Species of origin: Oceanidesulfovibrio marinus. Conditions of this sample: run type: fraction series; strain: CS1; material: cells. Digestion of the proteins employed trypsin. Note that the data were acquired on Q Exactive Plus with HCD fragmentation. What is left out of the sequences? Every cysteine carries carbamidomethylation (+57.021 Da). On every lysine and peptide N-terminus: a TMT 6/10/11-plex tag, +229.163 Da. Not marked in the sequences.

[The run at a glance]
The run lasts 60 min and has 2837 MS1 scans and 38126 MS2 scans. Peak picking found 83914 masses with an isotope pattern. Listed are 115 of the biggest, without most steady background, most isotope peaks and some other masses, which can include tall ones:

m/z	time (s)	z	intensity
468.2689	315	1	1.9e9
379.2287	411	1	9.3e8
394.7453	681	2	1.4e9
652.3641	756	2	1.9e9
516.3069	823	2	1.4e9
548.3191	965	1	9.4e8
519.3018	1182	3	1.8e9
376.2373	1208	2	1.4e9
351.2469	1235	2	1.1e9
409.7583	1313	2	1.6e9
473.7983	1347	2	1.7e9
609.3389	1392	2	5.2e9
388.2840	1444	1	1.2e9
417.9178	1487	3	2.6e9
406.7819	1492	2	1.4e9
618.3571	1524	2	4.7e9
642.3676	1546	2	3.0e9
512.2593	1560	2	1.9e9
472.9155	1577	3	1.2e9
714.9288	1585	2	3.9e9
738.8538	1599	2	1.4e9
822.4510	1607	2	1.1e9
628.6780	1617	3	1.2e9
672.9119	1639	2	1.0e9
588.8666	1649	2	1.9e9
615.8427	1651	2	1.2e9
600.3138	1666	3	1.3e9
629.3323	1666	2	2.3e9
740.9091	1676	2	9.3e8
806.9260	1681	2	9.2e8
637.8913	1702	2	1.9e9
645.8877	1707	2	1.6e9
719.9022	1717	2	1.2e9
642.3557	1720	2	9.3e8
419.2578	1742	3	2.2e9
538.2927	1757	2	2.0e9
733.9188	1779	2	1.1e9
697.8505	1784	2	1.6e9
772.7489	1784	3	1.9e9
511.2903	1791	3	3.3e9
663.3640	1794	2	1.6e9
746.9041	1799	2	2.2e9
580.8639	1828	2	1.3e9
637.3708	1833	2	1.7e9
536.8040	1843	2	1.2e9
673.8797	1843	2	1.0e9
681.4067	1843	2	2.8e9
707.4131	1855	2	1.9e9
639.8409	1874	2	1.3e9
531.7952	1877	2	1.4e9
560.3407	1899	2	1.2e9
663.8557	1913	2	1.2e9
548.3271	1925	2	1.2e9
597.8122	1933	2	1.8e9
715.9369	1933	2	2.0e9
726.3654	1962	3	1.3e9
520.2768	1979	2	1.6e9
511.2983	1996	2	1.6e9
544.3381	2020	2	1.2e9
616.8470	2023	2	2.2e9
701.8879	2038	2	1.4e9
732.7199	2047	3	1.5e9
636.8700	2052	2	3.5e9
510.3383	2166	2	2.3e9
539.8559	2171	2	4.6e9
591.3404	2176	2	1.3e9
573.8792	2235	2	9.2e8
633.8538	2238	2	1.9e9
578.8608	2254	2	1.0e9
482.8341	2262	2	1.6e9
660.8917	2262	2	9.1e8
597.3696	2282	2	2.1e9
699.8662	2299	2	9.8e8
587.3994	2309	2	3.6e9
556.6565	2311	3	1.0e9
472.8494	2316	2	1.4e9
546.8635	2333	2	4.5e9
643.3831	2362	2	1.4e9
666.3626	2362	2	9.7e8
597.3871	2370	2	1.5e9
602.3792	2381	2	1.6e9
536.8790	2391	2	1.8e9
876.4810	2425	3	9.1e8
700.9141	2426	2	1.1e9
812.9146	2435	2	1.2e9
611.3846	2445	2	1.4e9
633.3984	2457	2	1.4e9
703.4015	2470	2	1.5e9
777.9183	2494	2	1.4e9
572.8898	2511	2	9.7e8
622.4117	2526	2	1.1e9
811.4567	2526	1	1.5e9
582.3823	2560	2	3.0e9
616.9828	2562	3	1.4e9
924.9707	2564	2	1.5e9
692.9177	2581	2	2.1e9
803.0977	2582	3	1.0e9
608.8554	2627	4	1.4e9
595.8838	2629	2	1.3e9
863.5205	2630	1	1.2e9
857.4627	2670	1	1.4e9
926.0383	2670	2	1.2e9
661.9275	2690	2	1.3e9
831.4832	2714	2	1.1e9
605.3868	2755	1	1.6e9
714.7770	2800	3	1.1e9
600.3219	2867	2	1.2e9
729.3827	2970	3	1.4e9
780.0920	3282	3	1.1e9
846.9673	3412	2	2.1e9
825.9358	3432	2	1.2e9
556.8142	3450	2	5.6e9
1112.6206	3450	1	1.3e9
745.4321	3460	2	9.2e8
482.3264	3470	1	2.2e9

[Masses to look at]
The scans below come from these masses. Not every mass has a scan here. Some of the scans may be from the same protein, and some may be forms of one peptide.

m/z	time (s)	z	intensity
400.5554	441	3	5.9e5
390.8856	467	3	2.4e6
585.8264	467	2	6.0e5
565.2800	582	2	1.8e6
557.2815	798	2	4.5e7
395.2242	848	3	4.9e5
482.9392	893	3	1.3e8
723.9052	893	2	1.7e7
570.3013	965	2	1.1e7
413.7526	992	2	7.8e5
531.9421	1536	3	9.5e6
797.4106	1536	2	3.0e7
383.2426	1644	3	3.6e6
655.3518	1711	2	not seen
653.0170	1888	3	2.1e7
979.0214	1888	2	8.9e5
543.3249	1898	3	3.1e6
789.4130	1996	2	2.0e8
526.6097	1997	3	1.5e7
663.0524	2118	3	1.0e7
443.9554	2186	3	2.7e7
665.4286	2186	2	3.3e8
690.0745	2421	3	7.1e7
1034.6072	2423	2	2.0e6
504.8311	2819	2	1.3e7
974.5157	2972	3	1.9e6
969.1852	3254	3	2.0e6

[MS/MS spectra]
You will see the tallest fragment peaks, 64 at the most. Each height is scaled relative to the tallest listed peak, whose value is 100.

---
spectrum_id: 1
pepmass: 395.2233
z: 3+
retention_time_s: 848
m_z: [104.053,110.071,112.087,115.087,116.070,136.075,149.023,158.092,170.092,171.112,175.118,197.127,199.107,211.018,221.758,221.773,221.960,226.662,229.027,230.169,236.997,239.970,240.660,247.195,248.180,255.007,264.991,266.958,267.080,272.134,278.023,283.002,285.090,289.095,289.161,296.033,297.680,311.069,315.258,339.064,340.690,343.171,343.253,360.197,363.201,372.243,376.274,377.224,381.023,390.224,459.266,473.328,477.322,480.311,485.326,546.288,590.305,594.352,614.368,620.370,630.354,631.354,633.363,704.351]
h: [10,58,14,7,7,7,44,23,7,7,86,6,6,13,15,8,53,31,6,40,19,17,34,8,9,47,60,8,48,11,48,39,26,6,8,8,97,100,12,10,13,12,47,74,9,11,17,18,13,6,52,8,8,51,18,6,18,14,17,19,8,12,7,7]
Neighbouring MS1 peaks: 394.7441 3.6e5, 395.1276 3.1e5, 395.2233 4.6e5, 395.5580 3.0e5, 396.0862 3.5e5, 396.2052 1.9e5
Match: IHNMVANR, 90%
Annotated peaks: imm M (104.05), imm H (110.07), imm R-NH3 (112.09), y1-NH3 (158.09), int. VA (171.11), y1 (175.12), cleaved tag (230.17), b2++ (240.66), y2-NH3 (272.13), y2 (289.16), b3++ (297.68), a1 (315.26), y3-NH3 (343.17), b1 (343.25), y3 (360.20), b4++ (363.20), y4 (459.27), b2 (480.31), y5 (590.31), b3 (594.35), y6 (704.35)

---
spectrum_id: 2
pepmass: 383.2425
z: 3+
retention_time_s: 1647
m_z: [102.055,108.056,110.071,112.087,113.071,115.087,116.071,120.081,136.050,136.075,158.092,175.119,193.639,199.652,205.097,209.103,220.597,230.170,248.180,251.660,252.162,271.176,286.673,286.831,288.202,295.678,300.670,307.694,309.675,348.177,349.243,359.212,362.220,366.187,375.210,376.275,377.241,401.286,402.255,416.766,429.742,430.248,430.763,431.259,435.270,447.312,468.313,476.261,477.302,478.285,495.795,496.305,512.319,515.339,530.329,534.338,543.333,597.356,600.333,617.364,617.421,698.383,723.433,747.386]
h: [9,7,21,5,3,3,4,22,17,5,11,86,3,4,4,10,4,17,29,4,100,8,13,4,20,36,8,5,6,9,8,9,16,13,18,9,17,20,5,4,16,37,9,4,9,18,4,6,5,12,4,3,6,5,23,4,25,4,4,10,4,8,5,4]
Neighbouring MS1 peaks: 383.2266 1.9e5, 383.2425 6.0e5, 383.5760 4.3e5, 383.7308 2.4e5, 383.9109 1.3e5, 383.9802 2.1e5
Match: RVEVFLR, 99%
Annotated peaks: imm E (102.06), imm R-NH3 (112.09), imm F (120.08), y1-NH3 (158.09), y1 (175.12), b1++ (193.64), cleaved tag (230.17), y2-NH3 (271.18), y2 (288.20), b3++ (307.69), parent-H2O+++ (377.24), b5++ (430.76), y3 (435.27), b2-NH3 (468.31), y4 (534.34), b3-NH3 (597.36)

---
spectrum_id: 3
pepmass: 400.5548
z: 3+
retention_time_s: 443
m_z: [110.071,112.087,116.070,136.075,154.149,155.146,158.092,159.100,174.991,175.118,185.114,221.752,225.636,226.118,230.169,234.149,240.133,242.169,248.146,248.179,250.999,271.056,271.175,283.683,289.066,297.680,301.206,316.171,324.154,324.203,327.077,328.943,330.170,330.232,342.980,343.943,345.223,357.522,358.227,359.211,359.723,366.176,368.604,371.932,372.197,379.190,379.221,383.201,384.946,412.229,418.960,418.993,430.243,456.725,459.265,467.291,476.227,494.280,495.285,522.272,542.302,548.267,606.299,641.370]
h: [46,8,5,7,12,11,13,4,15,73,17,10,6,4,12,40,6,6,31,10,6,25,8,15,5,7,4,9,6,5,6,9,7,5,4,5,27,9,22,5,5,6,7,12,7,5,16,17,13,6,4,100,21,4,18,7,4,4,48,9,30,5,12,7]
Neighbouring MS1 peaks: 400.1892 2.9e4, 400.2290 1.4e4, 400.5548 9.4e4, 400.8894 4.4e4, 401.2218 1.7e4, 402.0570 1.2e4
Match: QHVM[Oxidation]NGLR, 99%
Annotated peaks: imm H (110.07), imm R-NH3 (112.09), y1-NH3 (158.09), y1 (175.12), cleaved tag (230.17), b2++ (248.15), y2-NH3 (271.18), b3++ (297.68), a1 (330.23), y3 (345.22), b1 (358.23), parent-CH4SO+++ (379.22), b6++ (456.73), y4 (459.27), a2 (467.29), b2 (495.29), y5-CH4SO (542.30), y5 (606.30), y6-CH4SO (641.37)

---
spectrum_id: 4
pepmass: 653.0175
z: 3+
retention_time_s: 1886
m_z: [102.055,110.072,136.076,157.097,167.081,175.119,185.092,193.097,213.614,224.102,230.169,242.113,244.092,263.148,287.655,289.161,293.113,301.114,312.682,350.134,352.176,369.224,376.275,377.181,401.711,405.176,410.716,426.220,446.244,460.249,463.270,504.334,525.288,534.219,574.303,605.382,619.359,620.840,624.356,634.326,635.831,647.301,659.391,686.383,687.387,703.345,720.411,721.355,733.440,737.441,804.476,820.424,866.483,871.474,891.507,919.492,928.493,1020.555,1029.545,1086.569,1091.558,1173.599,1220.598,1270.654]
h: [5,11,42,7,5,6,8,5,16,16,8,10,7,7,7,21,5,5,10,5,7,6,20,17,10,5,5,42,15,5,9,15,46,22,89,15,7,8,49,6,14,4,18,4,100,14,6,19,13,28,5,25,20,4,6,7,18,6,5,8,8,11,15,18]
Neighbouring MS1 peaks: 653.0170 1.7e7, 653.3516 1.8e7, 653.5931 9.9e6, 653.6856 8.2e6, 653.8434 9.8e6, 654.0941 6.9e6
Match: SEQIPSGYEIVVHGGR, 99%
Annotated peaks: imm E (102.06), imm H (110.07), imm Y (136.08), int. PS-CO (157.10), int. PS-H2O (167.08), y1 (175.12), int. PS (185.09), y4++ (213.61), int. PSG-H2O (224.10), cleaved tag (230.17), int. PSG (242.11), y5++ (263.15), y3 (289.16), int. YE (293.11), y6++ (312.68), int. GYE (350.13), y7++ (369.22), int. PSGY (405.18), y4 (426.22), b2 (446.24), y5 (525.29), int. PSGYE (534.22), b3 (574.30), y6 (624.36), y12++ (635.83), int. PSGYEI (647.30), a4 (659.39), b4 (687.39), y7-NH3 (720.41), y7 (737.44), y8 (866.48), b6 (871.47), b7 (928.49), y9 (1029.55), y10 (1086.57), b8 (1091.56), y11 (1173.60), b9 (1220.60), y12 (1270.65)
Probably mixed in: SSTESVVSSVNEGVESAGATQK, charge 4, m/z 653.59; its peaks: y1 (376.28), y2 (504.33), y3 (605.38), b4 (634.33), b5 (721.36), y5 (733.44), y6 (804.48), b6 (820.42), y7 (891.51), b7 (919.49), y8 (1020.56)

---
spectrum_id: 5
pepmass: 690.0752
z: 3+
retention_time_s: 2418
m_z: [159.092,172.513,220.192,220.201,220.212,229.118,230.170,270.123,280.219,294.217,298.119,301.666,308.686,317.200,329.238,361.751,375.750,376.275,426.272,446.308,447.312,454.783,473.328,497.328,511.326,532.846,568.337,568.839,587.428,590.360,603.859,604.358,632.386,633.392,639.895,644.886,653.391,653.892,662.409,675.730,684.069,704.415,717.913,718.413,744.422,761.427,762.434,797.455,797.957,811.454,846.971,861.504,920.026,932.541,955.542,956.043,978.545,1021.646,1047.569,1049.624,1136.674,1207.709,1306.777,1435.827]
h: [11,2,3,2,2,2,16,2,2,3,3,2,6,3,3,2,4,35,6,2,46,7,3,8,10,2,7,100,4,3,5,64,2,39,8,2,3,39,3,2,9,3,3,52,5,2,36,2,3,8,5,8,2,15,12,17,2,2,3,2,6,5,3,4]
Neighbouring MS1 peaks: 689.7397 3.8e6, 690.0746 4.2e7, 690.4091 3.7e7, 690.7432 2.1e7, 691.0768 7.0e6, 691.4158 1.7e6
Match: KYTGLDAVEWAK, 99%
Annotated peaks: imm W (159.09), int. LD (229.12), cleaved tag (230.17), b1++ (294.22), y3-NH3++ (308.69), y3++ (317.20), b2++ (375.75), y1 (376.28), b3++ (426.27), y2 (447.31), b4++ (454.78), b5++ (511.33), b6++ (568.84), b1 (587.43), b7++ (604.36), y3 (633.39), b8-H2O++ (644.89), b8++ (653.89), parent-H2O+++ (684.07), b9++ (718.41), y4-H2O (744.42), y4 (762.43), b10++ (811.45), b11++ (846.97), y5 (861.50), y6 (932.54), b5 (1021.65), y7 (1047.57), b6 (1136.67), b7 (1207.71), b8 (1306.78), b9 (1435.83)

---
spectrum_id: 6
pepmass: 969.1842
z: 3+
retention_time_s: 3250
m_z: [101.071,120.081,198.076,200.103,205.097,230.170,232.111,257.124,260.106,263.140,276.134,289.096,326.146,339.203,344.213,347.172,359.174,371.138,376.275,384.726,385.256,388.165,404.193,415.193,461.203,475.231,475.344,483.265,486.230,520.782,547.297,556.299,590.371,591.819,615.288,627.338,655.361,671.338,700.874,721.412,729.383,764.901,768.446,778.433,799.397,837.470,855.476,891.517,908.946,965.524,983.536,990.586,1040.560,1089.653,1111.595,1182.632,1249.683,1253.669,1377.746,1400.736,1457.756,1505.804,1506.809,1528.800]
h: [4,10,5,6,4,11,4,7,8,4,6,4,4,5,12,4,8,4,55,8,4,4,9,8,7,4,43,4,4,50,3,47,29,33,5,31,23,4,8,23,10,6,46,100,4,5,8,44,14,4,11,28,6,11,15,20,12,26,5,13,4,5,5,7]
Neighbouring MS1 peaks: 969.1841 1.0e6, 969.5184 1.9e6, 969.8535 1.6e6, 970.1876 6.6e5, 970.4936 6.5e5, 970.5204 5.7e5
Match: NPDVISQGAAAFGAQCVVLGMDVK, 99%
Annotated peaks: imm Q (101.07), imm F (120.08), int. AQ (200.10), int. FG (205.10), cleaved tag (230.17), int. CV-CO (232.11), int. QGA (257.12), int. CV (260.11), int. AFG (276.13), int. QC (289.10), b1 (344.21), int. AAFG (347.17), int. CVV (359.17), y1 (376.28), int. QCV (388.17), int. FGAQ (404.19), y2 (475.34), y3 (590.37), b4 (655.36), y4 (721.41), b5 (768.45), y5 (778.43), b6-H2O (837.47), b6 (855.48), y6 (891.52), b7-H2O (965.52), b7 (983.54), y7 (990.59), b8 (1040.56), y8 (1089.65), b9 (1111.60), b10 (1182.63), y9 (1249.68), b11 (1253.67), y10 (1377.75), b12 (1400.74), b13 (1457.76), y12 (1505.80), y12 M+1 (1506.81), b14 (1528.80)

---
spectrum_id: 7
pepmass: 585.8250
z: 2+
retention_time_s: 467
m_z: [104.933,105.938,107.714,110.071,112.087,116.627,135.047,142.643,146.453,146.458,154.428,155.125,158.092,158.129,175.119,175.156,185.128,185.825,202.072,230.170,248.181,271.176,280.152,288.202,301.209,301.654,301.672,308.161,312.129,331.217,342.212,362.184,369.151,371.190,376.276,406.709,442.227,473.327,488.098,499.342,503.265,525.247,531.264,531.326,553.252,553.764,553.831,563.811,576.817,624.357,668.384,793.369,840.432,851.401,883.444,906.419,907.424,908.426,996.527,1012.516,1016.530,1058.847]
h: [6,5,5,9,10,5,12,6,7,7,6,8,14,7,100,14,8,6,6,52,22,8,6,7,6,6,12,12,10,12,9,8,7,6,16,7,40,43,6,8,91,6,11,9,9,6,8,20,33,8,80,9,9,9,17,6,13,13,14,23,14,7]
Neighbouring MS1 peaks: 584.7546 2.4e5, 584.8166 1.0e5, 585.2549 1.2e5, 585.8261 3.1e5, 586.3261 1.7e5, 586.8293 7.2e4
Match: TGDHTAAIR, 98%
Annotated peaks: imm H (110.07), imm R-NH3 (112.09), y1-NH3 (158.09), y1 (175.12), int. AI (185.13), cleaved tag (230.17), y2-NH3 (271.18), y2 (288.20), b1 (331.22), y3-NH3 (342.21), b5-H2O++ (362.18), b5++ (371.19), b6++ (406.71), b7++ (442.23), b3 (503.27), y5 (531.33), parent-H2O++ (576.82), y6 (668.38), y8 (840.43), b7 (883.44), b8 (996.53)

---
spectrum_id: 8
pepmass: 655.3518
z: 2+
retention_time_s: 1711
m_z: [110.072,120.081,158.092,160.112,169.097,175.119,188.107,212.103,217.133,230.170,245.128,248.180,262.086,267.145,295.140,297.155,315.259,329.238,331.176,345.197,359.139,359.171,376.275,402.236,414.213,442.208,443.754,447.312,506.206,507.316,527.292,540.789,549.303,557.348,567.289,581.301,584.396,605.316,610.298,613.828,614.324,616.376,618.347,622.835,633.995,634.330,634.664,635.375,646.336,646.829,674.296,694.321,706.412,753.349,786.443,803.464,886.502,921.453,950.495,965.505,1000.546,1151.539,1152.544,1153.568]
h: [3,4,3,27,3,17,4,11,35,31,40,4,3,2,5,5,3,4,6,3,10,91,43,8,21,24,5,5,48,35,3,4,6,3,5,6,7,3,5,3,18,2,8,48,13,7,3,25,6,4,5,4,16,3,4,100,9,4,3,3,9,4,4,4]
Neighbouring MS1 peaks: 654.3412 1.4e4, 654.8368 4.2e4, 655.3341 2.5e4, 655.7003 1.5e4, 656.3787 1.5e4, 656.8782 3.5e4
Match: DGYELNLTR, 90%
Annotated peaks: y1-NH3 (158.09), y1 (175.12), cleaved tag (230.17), b1 (345.20), y5 (616.38), b4 (694.32), b6 (921.45), y8 (965.51)

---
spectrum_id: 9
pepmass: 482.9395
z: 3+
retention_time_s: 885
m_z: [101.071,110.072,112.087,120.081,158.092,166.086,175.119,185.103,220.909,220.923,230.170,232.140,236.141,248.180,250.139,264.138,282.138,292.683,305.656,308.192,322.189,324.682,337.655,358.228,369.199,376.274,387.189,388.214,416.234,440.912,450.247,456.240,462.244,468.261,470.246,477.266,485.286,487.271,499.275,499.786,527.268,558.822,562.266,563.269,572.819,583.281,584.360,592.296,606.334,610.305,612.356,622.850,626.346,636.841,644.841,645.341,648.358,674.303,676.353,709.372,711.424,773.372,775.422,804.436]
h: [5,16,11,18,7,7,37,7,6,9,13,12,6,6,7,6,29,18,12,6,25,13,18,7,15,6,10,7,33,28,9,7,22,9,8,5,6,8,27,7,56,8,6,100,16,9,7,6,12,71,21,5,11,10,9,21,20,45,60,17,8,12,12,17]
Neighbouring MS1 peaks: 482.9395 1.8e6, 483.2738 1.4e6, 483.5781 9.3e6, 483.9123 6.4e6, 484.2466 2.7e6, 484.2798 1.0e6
Match: QERPTGVFQR, 99%
Annotated peaks: imm Q (101.07), imm R-NH3 (112.09), imm F (120.08), y1-NH3 (158.09), y1 (175.12), cleaved tag (230.17), b3++ (322.19), b1 (358.23), y3 (450.25), b2-NH3 (470.25), parent-NH3+++ (477.27), b2 (487.27), b8++ (572.82), y5 (606.33), b3-NH3 (626.35), b9++ (636.84), y7 (804.44)
Probably mixed in: ADM[Oxidation]IVM[Oxidation]GTHGR, charge 3, m/z 483.58; its peaks: y2 (232.14), y3 (369.20), b2 (416.23), y5 (527.27), b3 (563.27), y6 (674.30), b4 (676.35), y7 (773.37), b5 (775.42)

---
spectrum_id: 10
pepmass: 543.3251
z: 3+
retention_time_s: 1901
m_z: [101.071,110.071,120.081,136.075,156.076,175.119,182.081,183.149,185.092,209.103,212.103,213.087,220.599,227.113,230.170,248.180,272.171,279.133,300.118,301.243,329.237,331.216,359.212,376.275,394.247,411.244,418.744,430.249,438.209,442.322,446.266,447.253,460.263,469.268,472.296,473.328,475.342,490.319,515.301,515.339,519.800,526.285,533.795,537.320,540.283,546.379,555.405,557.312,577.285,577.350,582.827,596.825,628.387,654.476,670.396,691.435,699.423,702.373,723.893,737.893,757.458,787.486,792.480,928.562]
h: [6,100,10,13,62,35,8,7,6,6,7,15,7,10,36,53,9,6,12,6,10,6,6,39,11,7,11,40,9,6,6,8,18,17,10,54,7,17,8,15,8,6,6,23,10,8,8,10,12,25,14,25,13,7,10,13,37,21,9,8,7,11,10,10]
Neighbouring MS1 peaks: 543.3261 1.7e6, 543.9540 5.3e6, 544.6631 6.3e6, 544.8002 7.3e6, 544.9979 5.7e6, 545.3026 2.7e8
Match: GEVLAHTFAPK, 99%
Annotated peaks: imm H (110.07), imm F (120.08), cleaved tag (230.17), y1 (376.28), b6++ (418.74), b7-H2O++ (460.26), b7++ (469.27), y2 (473.33), b3 (515.30), b8-H2O++ (533.80), parent-H2O+++ (537.32), b4 (628.39), y4 (691.44), b5 (699.42), y5 (792.48)

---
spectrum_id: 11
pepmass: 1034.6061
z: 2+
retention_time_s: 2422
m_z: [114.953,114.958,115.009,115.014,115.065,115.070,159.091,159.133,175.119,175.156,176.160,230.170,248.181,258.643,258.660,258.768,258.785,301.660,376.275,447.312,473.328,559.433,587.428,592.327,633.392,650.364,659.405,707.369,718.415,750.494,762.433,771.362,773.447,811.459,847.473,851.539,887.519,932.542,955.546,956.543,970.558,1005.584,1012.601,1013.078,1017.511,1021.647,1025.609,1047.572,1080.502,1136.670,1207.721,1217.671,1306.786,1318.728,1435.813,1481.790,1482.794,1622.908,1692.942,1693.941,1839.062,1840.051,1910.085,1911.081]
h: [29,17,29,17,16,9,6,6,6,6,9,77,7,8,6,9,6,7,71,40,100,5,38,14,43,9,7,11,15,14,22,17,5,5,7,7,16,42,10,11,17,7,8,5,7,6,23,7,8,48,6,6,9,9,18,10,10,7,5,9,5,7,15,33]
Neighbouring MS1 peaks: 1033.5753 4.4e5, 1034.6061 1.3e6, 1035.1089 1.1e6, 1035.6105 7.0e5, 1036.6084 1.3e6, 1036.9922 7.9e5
The same neutral mass as scan 5, in a different charge state and at about the same time. Recurring here: scan 5's b9++, b10++, y1, y2, y3, y4, y6 and y7.
Match: KYTGLDAVEWAK, 99%
Annotated peaks: imm W (159.09), cleaved tag (230.17), y1 (376.28), y2 (447.31), a1 (559.43), b1 (587.43), y3 (633.39), b9++ (718.42), b2 (750.49), y4 (762.43), b10++ (811.46), b3 (851.54), y6 (932.54), b5 (1021.65), parent-H2O++ (1025.61), y7 (1047.57), b6 (1136.67), b7 (1207.72), y9 (1217.67), b8 (1306.79), y10 (1318.73), b9 (1435.81), y11 (1481.79), y11 M+1 (1482.79), b11 (1692.94), b11 M+1 (1693.94)

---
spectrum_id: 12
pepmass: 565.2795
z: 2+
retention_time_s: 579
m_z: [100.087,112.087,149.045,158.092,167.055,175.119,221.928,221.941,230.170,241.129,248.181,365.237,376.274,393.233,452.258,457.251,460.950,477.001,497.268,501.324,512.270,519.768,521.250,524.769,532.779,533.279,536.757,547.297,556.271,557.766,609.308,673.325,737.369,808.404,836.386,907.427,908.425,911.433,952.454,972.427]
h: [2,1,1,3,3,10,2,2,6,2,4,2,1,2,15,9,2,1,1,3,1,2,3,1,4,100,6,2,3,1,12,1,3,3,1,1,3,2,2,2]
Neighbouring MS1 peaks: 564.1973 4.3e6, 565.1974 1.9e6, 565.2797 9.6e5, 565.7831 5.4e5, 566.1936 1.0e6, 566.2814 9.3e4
Match: YTDQAM[Oxidation]R, 99%
Annotated peaks: imm R-NH3 (112.09), y1-NH3 (158.09), y1 (175.12), cleaved tag (230.17), a1 (365.24), b1 (393.23), y4-CH4SO (457.25), y4 (521.25), parent-CH4SO++ (533.28), parent-H2O++ (556.27), b3 (609.31), y6-CH4SO (673.33), b4 (737.37), b5 (808.40)

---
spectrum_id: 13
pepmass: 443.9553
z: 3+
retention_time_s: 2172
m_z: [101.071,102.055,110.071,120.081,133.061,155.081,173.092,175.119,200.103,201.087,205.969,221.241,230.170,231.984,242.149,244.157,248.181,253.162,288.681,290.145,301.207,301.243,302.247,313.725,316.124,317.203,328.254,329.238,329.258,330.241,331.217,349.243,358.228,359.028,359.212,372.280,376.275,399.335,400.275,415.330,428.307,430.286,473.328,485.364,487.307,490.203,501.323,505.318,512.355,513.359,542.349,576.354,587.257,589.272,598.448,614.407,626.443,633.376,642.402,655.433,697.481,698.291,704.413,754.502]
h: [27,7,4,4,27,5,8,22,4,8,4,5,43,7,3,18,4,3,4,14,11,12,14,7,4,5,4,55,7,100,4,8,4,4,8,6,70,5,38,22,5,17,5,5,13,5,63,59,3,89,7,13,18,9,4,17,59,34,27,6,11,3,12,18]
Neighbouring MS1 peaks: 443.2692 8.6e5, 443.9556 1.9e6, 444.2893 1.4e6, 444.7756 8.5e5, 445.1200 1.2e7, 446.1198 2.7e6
Match: AVLLAGAEK, 99%
Annotated peaks: imm E (102.06), int. AE-CO (173.09), int. AGA (200.10), int. AE (201.09), cleaved tag (230.17), int. LAG (242.15), y2-H2O++ (244.16), y2++ (253.16), y3++ (288.68), b1 (301.21), a2 (372.28), y1 (376.28), b2 (400.28), a3 (485.36), y2-H2O (487.31), y2 (505.32), b3 (513.36), y3 (576.35), a4 (598.45), b4 (626.44), y4 (633.38), b5 (697.48), y5 (704.41), b6 (754.50)

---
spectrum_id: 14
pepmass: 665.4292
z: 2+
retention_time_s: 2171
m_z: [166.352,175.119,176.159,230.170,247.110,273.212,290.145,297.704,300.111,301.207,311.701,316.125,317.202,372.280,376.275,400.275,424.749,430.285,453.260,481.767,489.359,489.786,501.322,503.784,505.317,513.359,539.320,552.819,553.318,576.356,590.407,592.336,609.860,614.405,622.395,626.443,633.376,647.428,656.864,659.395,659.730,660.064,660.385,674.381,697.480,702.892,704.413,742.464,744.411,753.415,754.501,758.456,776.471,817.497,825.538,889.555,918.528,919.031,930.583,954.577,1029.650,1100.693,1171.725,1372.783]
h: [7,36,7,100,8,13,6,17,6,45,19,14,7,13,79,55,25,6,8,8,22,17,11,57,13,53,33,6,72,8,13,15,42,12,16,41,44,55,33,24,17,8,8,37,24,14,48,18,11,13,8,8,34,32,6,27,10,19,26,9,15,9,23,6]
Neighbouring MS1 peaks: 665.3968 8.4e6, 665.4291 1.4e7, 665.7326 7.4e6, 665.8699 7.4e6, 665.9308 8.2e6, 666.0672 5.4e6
Same neutral mass as scan 13, at another charge and at about the same time. Shared peaks include scan 13's b4, b5, b6, y1, y2, y3, y4 and y5.
Match: AVLLAGAEK, 99%
Annotated peaks: cleaved tag (230.17), a1 (273.21), b1 (301.21), a2 (372.28), y1 (376.28), b2 (400.28), y2 (505.32), b3 (513.36), y3 (576.36), b4 (626.44), y4 (633.38), b5 (697.48), y5 (704.41), b6 (754.50), y6 (817.50), b7 (825.54), y7 (930.58), b8 (954.58), y8 (1029.65)

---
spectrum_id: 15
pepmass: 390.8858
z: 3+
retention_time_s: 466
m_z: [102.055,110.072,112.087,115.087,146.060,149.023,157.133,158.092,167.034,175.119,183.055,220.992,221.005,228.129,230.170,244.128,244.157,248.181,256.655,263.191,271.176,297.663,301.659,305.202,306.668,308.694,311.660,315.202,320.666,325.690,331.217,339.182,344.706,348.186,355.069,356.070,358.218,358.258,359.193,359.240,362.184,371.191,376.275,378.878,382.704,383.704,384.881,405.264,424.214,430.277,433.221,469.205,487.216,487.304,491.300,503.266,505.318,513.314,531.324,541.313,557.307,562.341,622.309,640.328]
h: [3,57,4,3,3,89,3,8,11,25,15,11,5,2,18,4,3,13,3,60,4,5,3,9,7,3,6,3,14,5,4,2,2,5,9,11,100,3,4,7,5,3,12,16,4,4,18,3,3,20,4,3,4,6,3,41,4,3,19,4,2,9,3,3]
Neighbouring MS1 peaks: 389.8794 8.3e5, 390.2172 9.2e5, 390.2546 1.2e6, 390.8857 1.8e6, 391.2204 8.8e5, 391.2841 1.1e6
The same neutral mass as scan 7, at another charge and at about the same time. Recurring here: that scan's b1, b3, b5++, y1 and y5.
Match: TGDHTAAIR, 99%
Annotated peaks: imm H (110.07), imm R-NH3 (112.09), y1-NH3 (158.09), y1 (175.12), cleaved tag (230.17), int. TAA (244.13), y2-NH3 (271.18), b4-H2O++ (311.66), b4++ (320.67), y6-H2O++ (325.69), b1 (331.22), y3 (359.24), b5-H2O++ (362.18), b5++ (371.19), parent-H2O+++ (384.88), y4 (430.28), b7-H2O++ (433.22), b3 (503.27), y5-H2O (513.31), y5 (531.32), b4-H2O (622.31), b4 (640.33)

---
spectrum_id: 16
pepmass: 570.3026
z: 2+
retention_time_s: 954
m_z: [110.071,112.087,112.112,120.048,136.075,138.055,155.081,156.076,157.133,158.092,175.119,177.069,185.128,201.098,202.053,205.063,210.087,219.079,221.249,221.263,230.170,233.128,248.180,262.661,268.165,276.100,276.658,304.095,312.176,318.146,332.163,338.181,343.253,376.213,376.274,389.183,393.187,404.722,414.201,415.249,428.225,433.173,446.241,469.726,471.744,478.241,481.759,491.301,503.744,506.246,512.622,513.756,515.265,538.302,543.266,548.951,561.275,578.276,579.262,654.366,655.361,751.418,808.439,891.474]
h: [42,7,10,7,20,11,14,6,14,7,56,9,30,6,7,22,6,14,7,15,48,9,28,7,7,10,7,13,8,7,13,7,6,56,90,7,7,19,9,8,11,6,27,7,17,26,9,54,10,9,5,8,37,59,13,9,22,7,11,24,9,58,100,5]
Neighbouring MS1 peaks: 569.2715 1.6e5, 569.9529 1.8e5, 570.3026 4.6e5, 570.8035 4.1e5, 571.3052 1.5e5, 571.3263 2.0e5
Match: no confident match

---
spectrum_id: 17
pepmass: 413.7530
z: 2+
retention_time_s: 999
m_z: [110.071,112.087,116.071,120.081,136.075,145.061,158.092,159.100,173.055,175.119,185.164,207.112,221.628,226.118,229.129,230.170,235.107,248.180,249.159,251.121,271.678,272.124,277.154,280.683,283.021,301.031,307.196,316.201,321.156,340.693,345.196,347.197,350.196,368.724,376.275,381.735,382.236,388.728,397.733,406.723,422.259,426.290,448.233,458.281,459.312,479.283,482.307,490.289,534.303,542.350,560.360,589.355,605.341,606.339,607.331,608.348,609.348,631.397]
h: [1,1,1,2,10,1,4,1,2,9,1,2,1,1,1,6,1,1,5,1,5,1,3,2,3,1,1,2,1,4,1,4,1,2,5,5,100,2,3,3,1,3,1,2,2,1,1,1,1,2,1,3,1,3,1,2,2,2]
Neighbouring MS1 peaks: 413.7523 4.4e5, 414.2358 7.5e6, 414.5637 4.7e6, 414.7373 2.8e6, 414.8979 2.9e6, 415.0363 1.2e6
Match: no confident match

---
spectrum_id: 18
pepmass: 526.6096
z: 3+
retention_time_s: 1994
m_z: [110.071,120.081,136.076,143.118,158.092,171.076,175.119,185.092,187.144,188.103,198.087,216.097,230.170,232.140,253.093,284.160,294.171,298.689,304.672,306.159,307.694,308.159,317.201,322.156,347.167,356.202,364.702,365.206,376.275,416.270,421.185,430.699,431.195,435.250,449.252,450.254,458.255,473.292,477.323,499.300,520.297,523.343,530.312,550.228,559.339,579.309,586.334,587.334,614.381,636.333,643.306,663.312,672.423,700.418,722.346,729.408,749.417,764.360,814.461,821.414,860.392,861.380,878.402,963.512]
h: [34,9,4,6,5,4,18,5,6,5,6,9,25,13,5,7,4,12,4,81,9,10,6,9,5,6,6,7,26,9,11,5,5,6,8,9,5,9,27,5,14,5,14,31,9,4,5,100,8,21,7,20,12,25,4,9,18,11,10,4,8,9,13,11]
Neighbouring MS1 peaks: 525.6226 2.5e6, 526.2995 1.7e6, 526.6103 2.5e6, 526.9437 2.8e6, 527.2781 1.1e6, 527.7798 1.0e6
Match: SVGGGINTLEDMR, 99%
Annotated peaks: y1-NH3 (158.09), y1 (175.12), int. NT-CO (188.10), int. NT-H2O (198.09), int. NT (216.10), cleaved tag (230.17), y2 (306.16), b1 (317.20), b2 (416.27), y3 (421.19), y7-H2O++ (430.70), y7-NH3++ (431.20), b3 (473.29), b4 (530.31), y4 (550.23), a5 (559.34), b5 (587.33), y5 (663.31), a6 (672.42), b6 (700.42), y6 (764.36), b7 (814.46), y7-H2O (860.39), y7-NH3 (861.38), y7 (878.40)

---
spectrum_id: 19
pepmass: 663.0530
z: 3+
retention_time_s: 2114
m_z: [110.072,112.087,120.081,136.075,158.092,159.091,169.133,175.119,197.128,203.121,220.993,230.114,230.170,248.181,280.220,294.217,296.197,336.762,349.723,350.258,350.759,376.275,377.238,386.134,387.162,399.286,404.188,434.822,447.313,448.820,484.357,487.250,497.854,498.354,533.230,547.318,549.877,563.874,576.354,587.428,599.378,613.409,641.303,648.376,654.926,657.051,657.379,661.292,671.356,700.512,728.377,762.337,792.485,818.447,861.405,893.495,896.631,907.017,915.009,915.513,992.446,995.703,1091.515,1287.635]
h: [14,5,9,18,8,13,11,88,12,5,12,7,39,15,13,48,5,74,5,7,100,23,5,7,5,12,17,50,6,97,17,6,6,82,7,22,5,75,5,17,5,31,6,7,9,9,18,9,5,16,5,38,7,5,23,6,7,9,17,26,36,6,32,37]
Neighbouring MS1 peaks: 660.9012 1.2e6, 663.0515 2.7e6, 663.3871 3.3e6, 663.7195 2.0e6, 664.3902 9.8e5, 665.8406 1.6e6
Match: KIPVVMVTQENDR, 99%
Annotated peaks: imm R-NH3 (112.09), y1-NH3 (158.09), int. PV-CO (169.13), y1 (175.12), int. PV (197.13), int. TQ (230.11), cleaved tag (230.17), b1++ (294.22), int. PVV (296.20), b2++ (350.76), y3-NH3 (387.16), b3++ (399.29), y3 (404.19), b4++ (448.82), b5++ (498.35), y4 (533.23), b6++ (563.87), b1 (587.43), b7++ (613.41), b8-H2O++ (654.93), parent-H2O+++ (657.05), parent-NH3+++ (657.38), y5 (661.29), b2 (700.51), y6 (762.34), b10++ (792.49), y7 (861.41), b4 (896.63), b12++ (907.02), y8 (992.45), b5 (995.70), y9 (1091.52), y11 (1287.64)

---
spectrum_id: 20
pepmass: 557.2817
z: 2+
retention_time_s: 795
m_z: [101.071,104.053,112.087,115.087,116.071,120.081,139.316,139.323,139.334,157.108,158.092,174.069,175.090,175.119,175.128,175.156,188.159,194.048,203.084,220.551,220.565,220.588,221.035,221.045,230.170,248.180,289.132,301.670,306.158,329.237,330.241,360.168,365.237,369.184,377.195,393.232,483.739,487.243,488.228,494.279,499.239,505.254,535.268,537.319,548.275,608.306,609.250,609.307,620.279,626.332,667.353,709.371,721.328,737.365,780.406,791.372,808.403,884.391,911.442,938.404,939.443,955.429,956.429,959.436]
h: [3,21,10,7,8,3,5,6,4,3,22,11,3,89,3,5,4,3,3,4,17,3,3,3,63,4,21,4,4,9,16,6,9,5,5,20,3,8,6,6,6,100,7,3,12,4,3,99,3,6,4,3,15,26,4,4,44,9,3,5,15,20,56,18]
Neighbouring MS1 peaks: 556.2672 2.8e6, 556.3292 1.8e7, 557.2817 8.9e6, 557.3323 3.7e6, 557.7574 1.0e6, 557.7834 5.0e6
Against scan 12, this peptide measures about 16.00 Da lighter. The peaks in common include that scan's b1, b3, b4, b5 and y1. Moved by the same mass: scan 12's y4 to 505.25.
Match: YTDQAMR, 99%
Annotated peaks: imm Q (101.07), imm M (104.05), imm R-NH3 (112.09), y1-H2O (157.11), y1-NH3 (158.09), int. AM-CO (175.09), y1 (175.12), int. AM (203.08), cleaved tag (230.17), y2-NH3 (289.13), y2 (306.16), y3-NH3 (360.17), a1 (365.24), y3 (377.20), b1 (393.23), y4-H2O (487.24), y4-NH3 (488.23), b2 (494.28), y4 (505.25), parent-H2O++ (548.28), b3 (609.31), y5 (620.28), a4 (709.37), y6 (721.33), b4 (737.37), a5 (780.41), b5-NH3 (791.37), b5 (808.40), a6 (911.44), b6 (939.44)

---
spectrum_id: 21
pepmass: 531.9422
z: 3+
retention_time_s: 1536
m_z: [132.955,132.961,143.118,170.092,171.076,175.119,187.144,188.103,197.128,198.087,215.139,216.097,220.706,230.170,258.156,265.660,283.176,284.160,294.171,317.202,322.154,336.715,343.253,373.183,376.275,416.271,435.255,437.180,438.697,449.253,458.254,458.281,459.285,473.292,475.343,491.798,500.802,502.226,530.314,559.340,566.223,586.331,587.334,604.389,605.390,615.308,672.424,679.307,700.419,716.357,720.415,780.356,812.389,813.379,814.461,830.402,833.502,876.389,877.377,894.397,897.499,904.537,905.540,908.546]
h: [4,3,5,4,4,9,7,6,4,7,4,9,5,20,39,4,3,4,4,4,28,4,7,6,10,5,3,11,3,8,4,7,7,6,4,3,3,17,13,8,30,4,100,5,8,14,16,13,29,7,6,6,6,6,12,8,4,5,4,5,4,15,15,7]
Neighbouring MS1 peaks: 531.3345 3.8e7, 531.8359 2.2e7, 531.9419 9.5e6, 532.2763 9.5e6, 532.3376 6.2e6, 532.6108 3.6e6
Against scan 18, this peptide measures about 16.00 Da heavier. Recurring here: scan 18's b1, b2, b3, b4, b5, b6, b7 and y1. Moved by the same mass: scan 18's y2 to 322.15, y3 to 437.18, y4 to 566.22, y5 to 679.31, y6 to 780.36.
Match: SVGGGINTLEDM[Oxidation]R, 99%
Annotated peaks: y1 (175.12), int. TL-CO (187.14), int. NT-CO (188.10), int. TL-H2O (197.13), int. NT-H2O (198.09), int. TL (215.14), int. NT (216.10), cleaved tag (230.17), y2-CH4SO (258.16), b1 (317.20), y2 (322.15), y3-CH4SO (373.18), b2 (416.27), y3 (437.18), y7-H2O++ (438.70), b3 (473.29), y4-CH4SO (502.23), b4 (530.31), a5 (559.34), y4 (566.22), b5 (587.33), y5-CH4SO (615.31), a6 (672.42), y5 (679.31), b6 (700.42), y6-CH4SO (716.36), y6 (780.36), b7 (814.46), y7-CH4SO (830.40), y7-H2O (876.39), y7-NH3 (877.38), y7 (894.40), b8-H2O (897.50)

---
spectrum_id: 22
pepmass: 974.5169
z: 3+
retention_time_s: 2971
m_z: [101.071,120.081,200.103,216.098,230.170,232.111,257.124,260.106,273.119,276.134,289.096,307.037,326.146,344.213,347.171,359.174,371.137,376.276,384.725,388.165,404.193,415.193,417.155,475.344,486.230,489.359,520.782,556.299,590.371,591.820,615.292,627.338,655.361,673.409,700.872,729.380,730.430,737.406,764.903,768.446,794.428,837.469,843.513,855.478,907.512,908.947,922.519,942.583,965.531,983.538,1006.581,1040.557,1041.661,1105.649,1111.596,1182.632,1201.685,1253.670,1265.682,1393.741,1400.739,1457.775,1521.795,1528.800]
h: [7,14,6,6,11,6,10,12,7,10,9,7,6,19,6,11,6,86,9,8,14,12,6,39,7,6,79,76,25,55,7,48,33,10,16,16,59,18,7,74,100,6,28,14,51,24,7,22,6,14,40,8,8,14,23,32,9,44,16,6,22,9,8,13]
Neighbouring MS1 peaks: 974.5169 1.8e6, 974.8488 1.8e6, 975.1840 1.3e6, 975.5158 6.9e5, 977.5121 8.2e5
Against scan 6, this peptide measures about 16.00 Da heavier. Shared peaks include that scan's b9, b10, b11, b12, b14, y1, y2 and y3. Moved by the same mass: that scan's y4 to 737.41, y5 to 794.43, y6 to 907.51, y7 to 1006.58, y8 to 1105.65.
Match: NPDVISQGAAAFGAQCVVLGM[Oxidation]DVK, 99%
Annotated peaks: imm Q (101.07), imm F (120.08), int. AQ (200.10), int. SQ (216.10), cleaved tag (230.17), int. CV-CO (232.11), int. QGA (257.12), int. CV (260.11), int. SQG (273.12), int. AFG (276.13), int. QC (289.10), b1 (344.21), int. AAFG (347.17), int. CVV (359.17), y1 (376.28), int. QCV (388.17), int. FGAQ (404.19), int. GAQC (417.16), y2 (475.34), y3 (590.37), b4 (655.36), y4-CH4SO (673.41), y5-CH4SO (730.43), y4 (737.41), b5 (768.45), y5 (794.43), b6-H2O (837.47), y6-CH4SO (843.51), b6 (855.48), y6 (907.51), y7-CH4SO (942.58), b7-H2O (965.53), b7 (983.54), y7 (1006.58), b8 (1040.56), y8 (1105.65), b9 (1111.60), b10 (1182.63), y9-CH4SO (1201.69), b11 (1253.67), y9 (1265.68), y10 (1393.74), b12 (1400.74), y12 (1521.80), b14 (1528.80)

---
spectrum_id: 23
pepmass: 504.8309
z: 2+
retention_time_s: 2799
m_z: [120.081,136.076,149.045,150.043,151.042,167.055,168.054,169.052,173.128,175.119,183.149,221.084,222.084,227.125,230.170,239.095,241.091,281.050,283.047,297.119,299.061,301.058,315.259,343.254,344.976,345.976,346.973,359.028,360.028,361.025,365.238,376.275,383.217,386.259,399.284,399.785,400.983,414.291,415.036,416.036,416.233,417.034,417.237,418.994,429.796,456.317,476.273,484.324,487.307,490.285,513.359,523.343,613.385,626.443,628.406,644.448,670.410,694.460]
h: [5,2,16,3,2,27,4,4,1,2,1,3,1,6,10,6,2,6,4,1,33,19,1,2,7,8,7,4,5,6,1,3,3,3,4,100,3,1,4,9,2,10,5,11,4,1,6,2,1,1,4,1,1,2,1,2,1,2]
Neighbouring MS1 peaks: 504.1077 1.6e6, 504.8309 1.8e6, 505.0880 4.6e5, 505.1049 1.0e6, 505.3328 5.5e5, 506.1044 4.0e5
Match: not identified

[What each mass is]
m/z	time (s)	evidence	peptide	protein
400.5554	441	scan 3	QHVM[Oxidation]NGLR	ADP-ribosylglycohydrolase family protein (A0ABX6NDX8)
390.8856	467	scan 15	TGDHTAAIR	Response regulator (A0A6P1ZK40)
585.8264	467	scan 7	TGDHTAAIR	Response regulator (A0A6P1ZK40)
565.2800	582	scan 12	YTDQAM[Oxidation]R	ADP-ribosylglycohydrolase family protein (A0ABX6NDX8)
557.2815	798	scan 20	YTDQAMR	ADP-ribosylglycohydrolase family protein (A0ABX6NDX8)
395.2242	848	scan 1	IHNMVANR	-
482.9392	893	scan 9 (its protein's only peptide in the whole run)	QERPTGVFQR	Hsp20/alpha crystallin family protein (A0A6P1ZIB0) (rests on one peptide)
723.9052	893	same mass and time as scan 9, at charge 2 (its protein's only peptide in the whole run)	QERPTGVFQR	Hsp20/alpha crystallin family protein (A0A6P1ZIB0) (rests on one peptide)
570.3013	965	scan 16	not assigned	-
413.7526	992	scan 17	not assigned	-
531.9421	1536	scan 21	SVGGGINTLEDM[Oxidation]R	hisF
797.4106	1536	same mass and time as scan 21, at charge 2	SVGGGINTLEDM[Oxidation]R	hisF
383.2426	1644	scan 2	RVEVFLR	OmpA family protein (A0A6P1ZCR1)
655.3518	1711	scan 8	DGYELNLTR	hisF
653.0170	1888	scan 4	SEQIPSGYEIVVHGGR	hisF
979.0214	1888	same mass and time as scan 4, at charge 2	SEQIPSGYEIVVHGGR	hisF
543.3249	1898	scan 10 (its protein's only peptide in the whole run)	GEVLAHTFAPK	EAL domain-containing protein (A0A6P1ZMG8) (rests on one peptide)
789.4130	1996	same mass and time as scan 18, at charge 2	SVGGGINTLEDMR	hisF
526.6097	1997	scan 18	SVGGGINTLEDMR	hisF
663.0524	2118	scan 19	KIPVVMVTQENDR	Response regulator (A0A6P1ZK40)
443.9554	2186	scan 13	AVLLAGAEK	hisF
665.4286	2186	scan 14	AVLLAGAEK	hisF
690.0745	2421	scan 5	KYTGLDAVEWAK	hisF
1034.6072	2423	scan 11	KYTGLDAVEWAK	hisF
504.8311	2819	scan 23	not assigned	-
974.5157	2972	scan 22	NPDVISQGAAAFGAQCVVLGM[Oxidation]DVK	hisF
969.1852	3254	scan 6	NPDVISQGAAAFGAQCVVLGMDVK	hisF

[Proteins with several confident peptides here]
- Scans 3, 12 and 20: 2 peptides of ADP-ribosylglycohydrolase family protein (E8L03_07430, A0ABX6NDX8). These scans cover residues 108-114 and 199-206 of its 340 residues.
- Scans 4, 5, 6, 8, 11, 13, 14, 18, 21 and 22: 6 peptides of Imidazole glycerol phosphate synthase subunit HisF (hisF, A0ABX6NIH8). These scans cover residues 78-99, 109-132, 137-164 and 186-194 of its 259 residues.
- Scans 7, 15 and 19: 2 peptides of Response regulator (DQK91_04695, A0A6P1ZK40). These scans cover residues 92-104 and 279-287 of its 375 residues.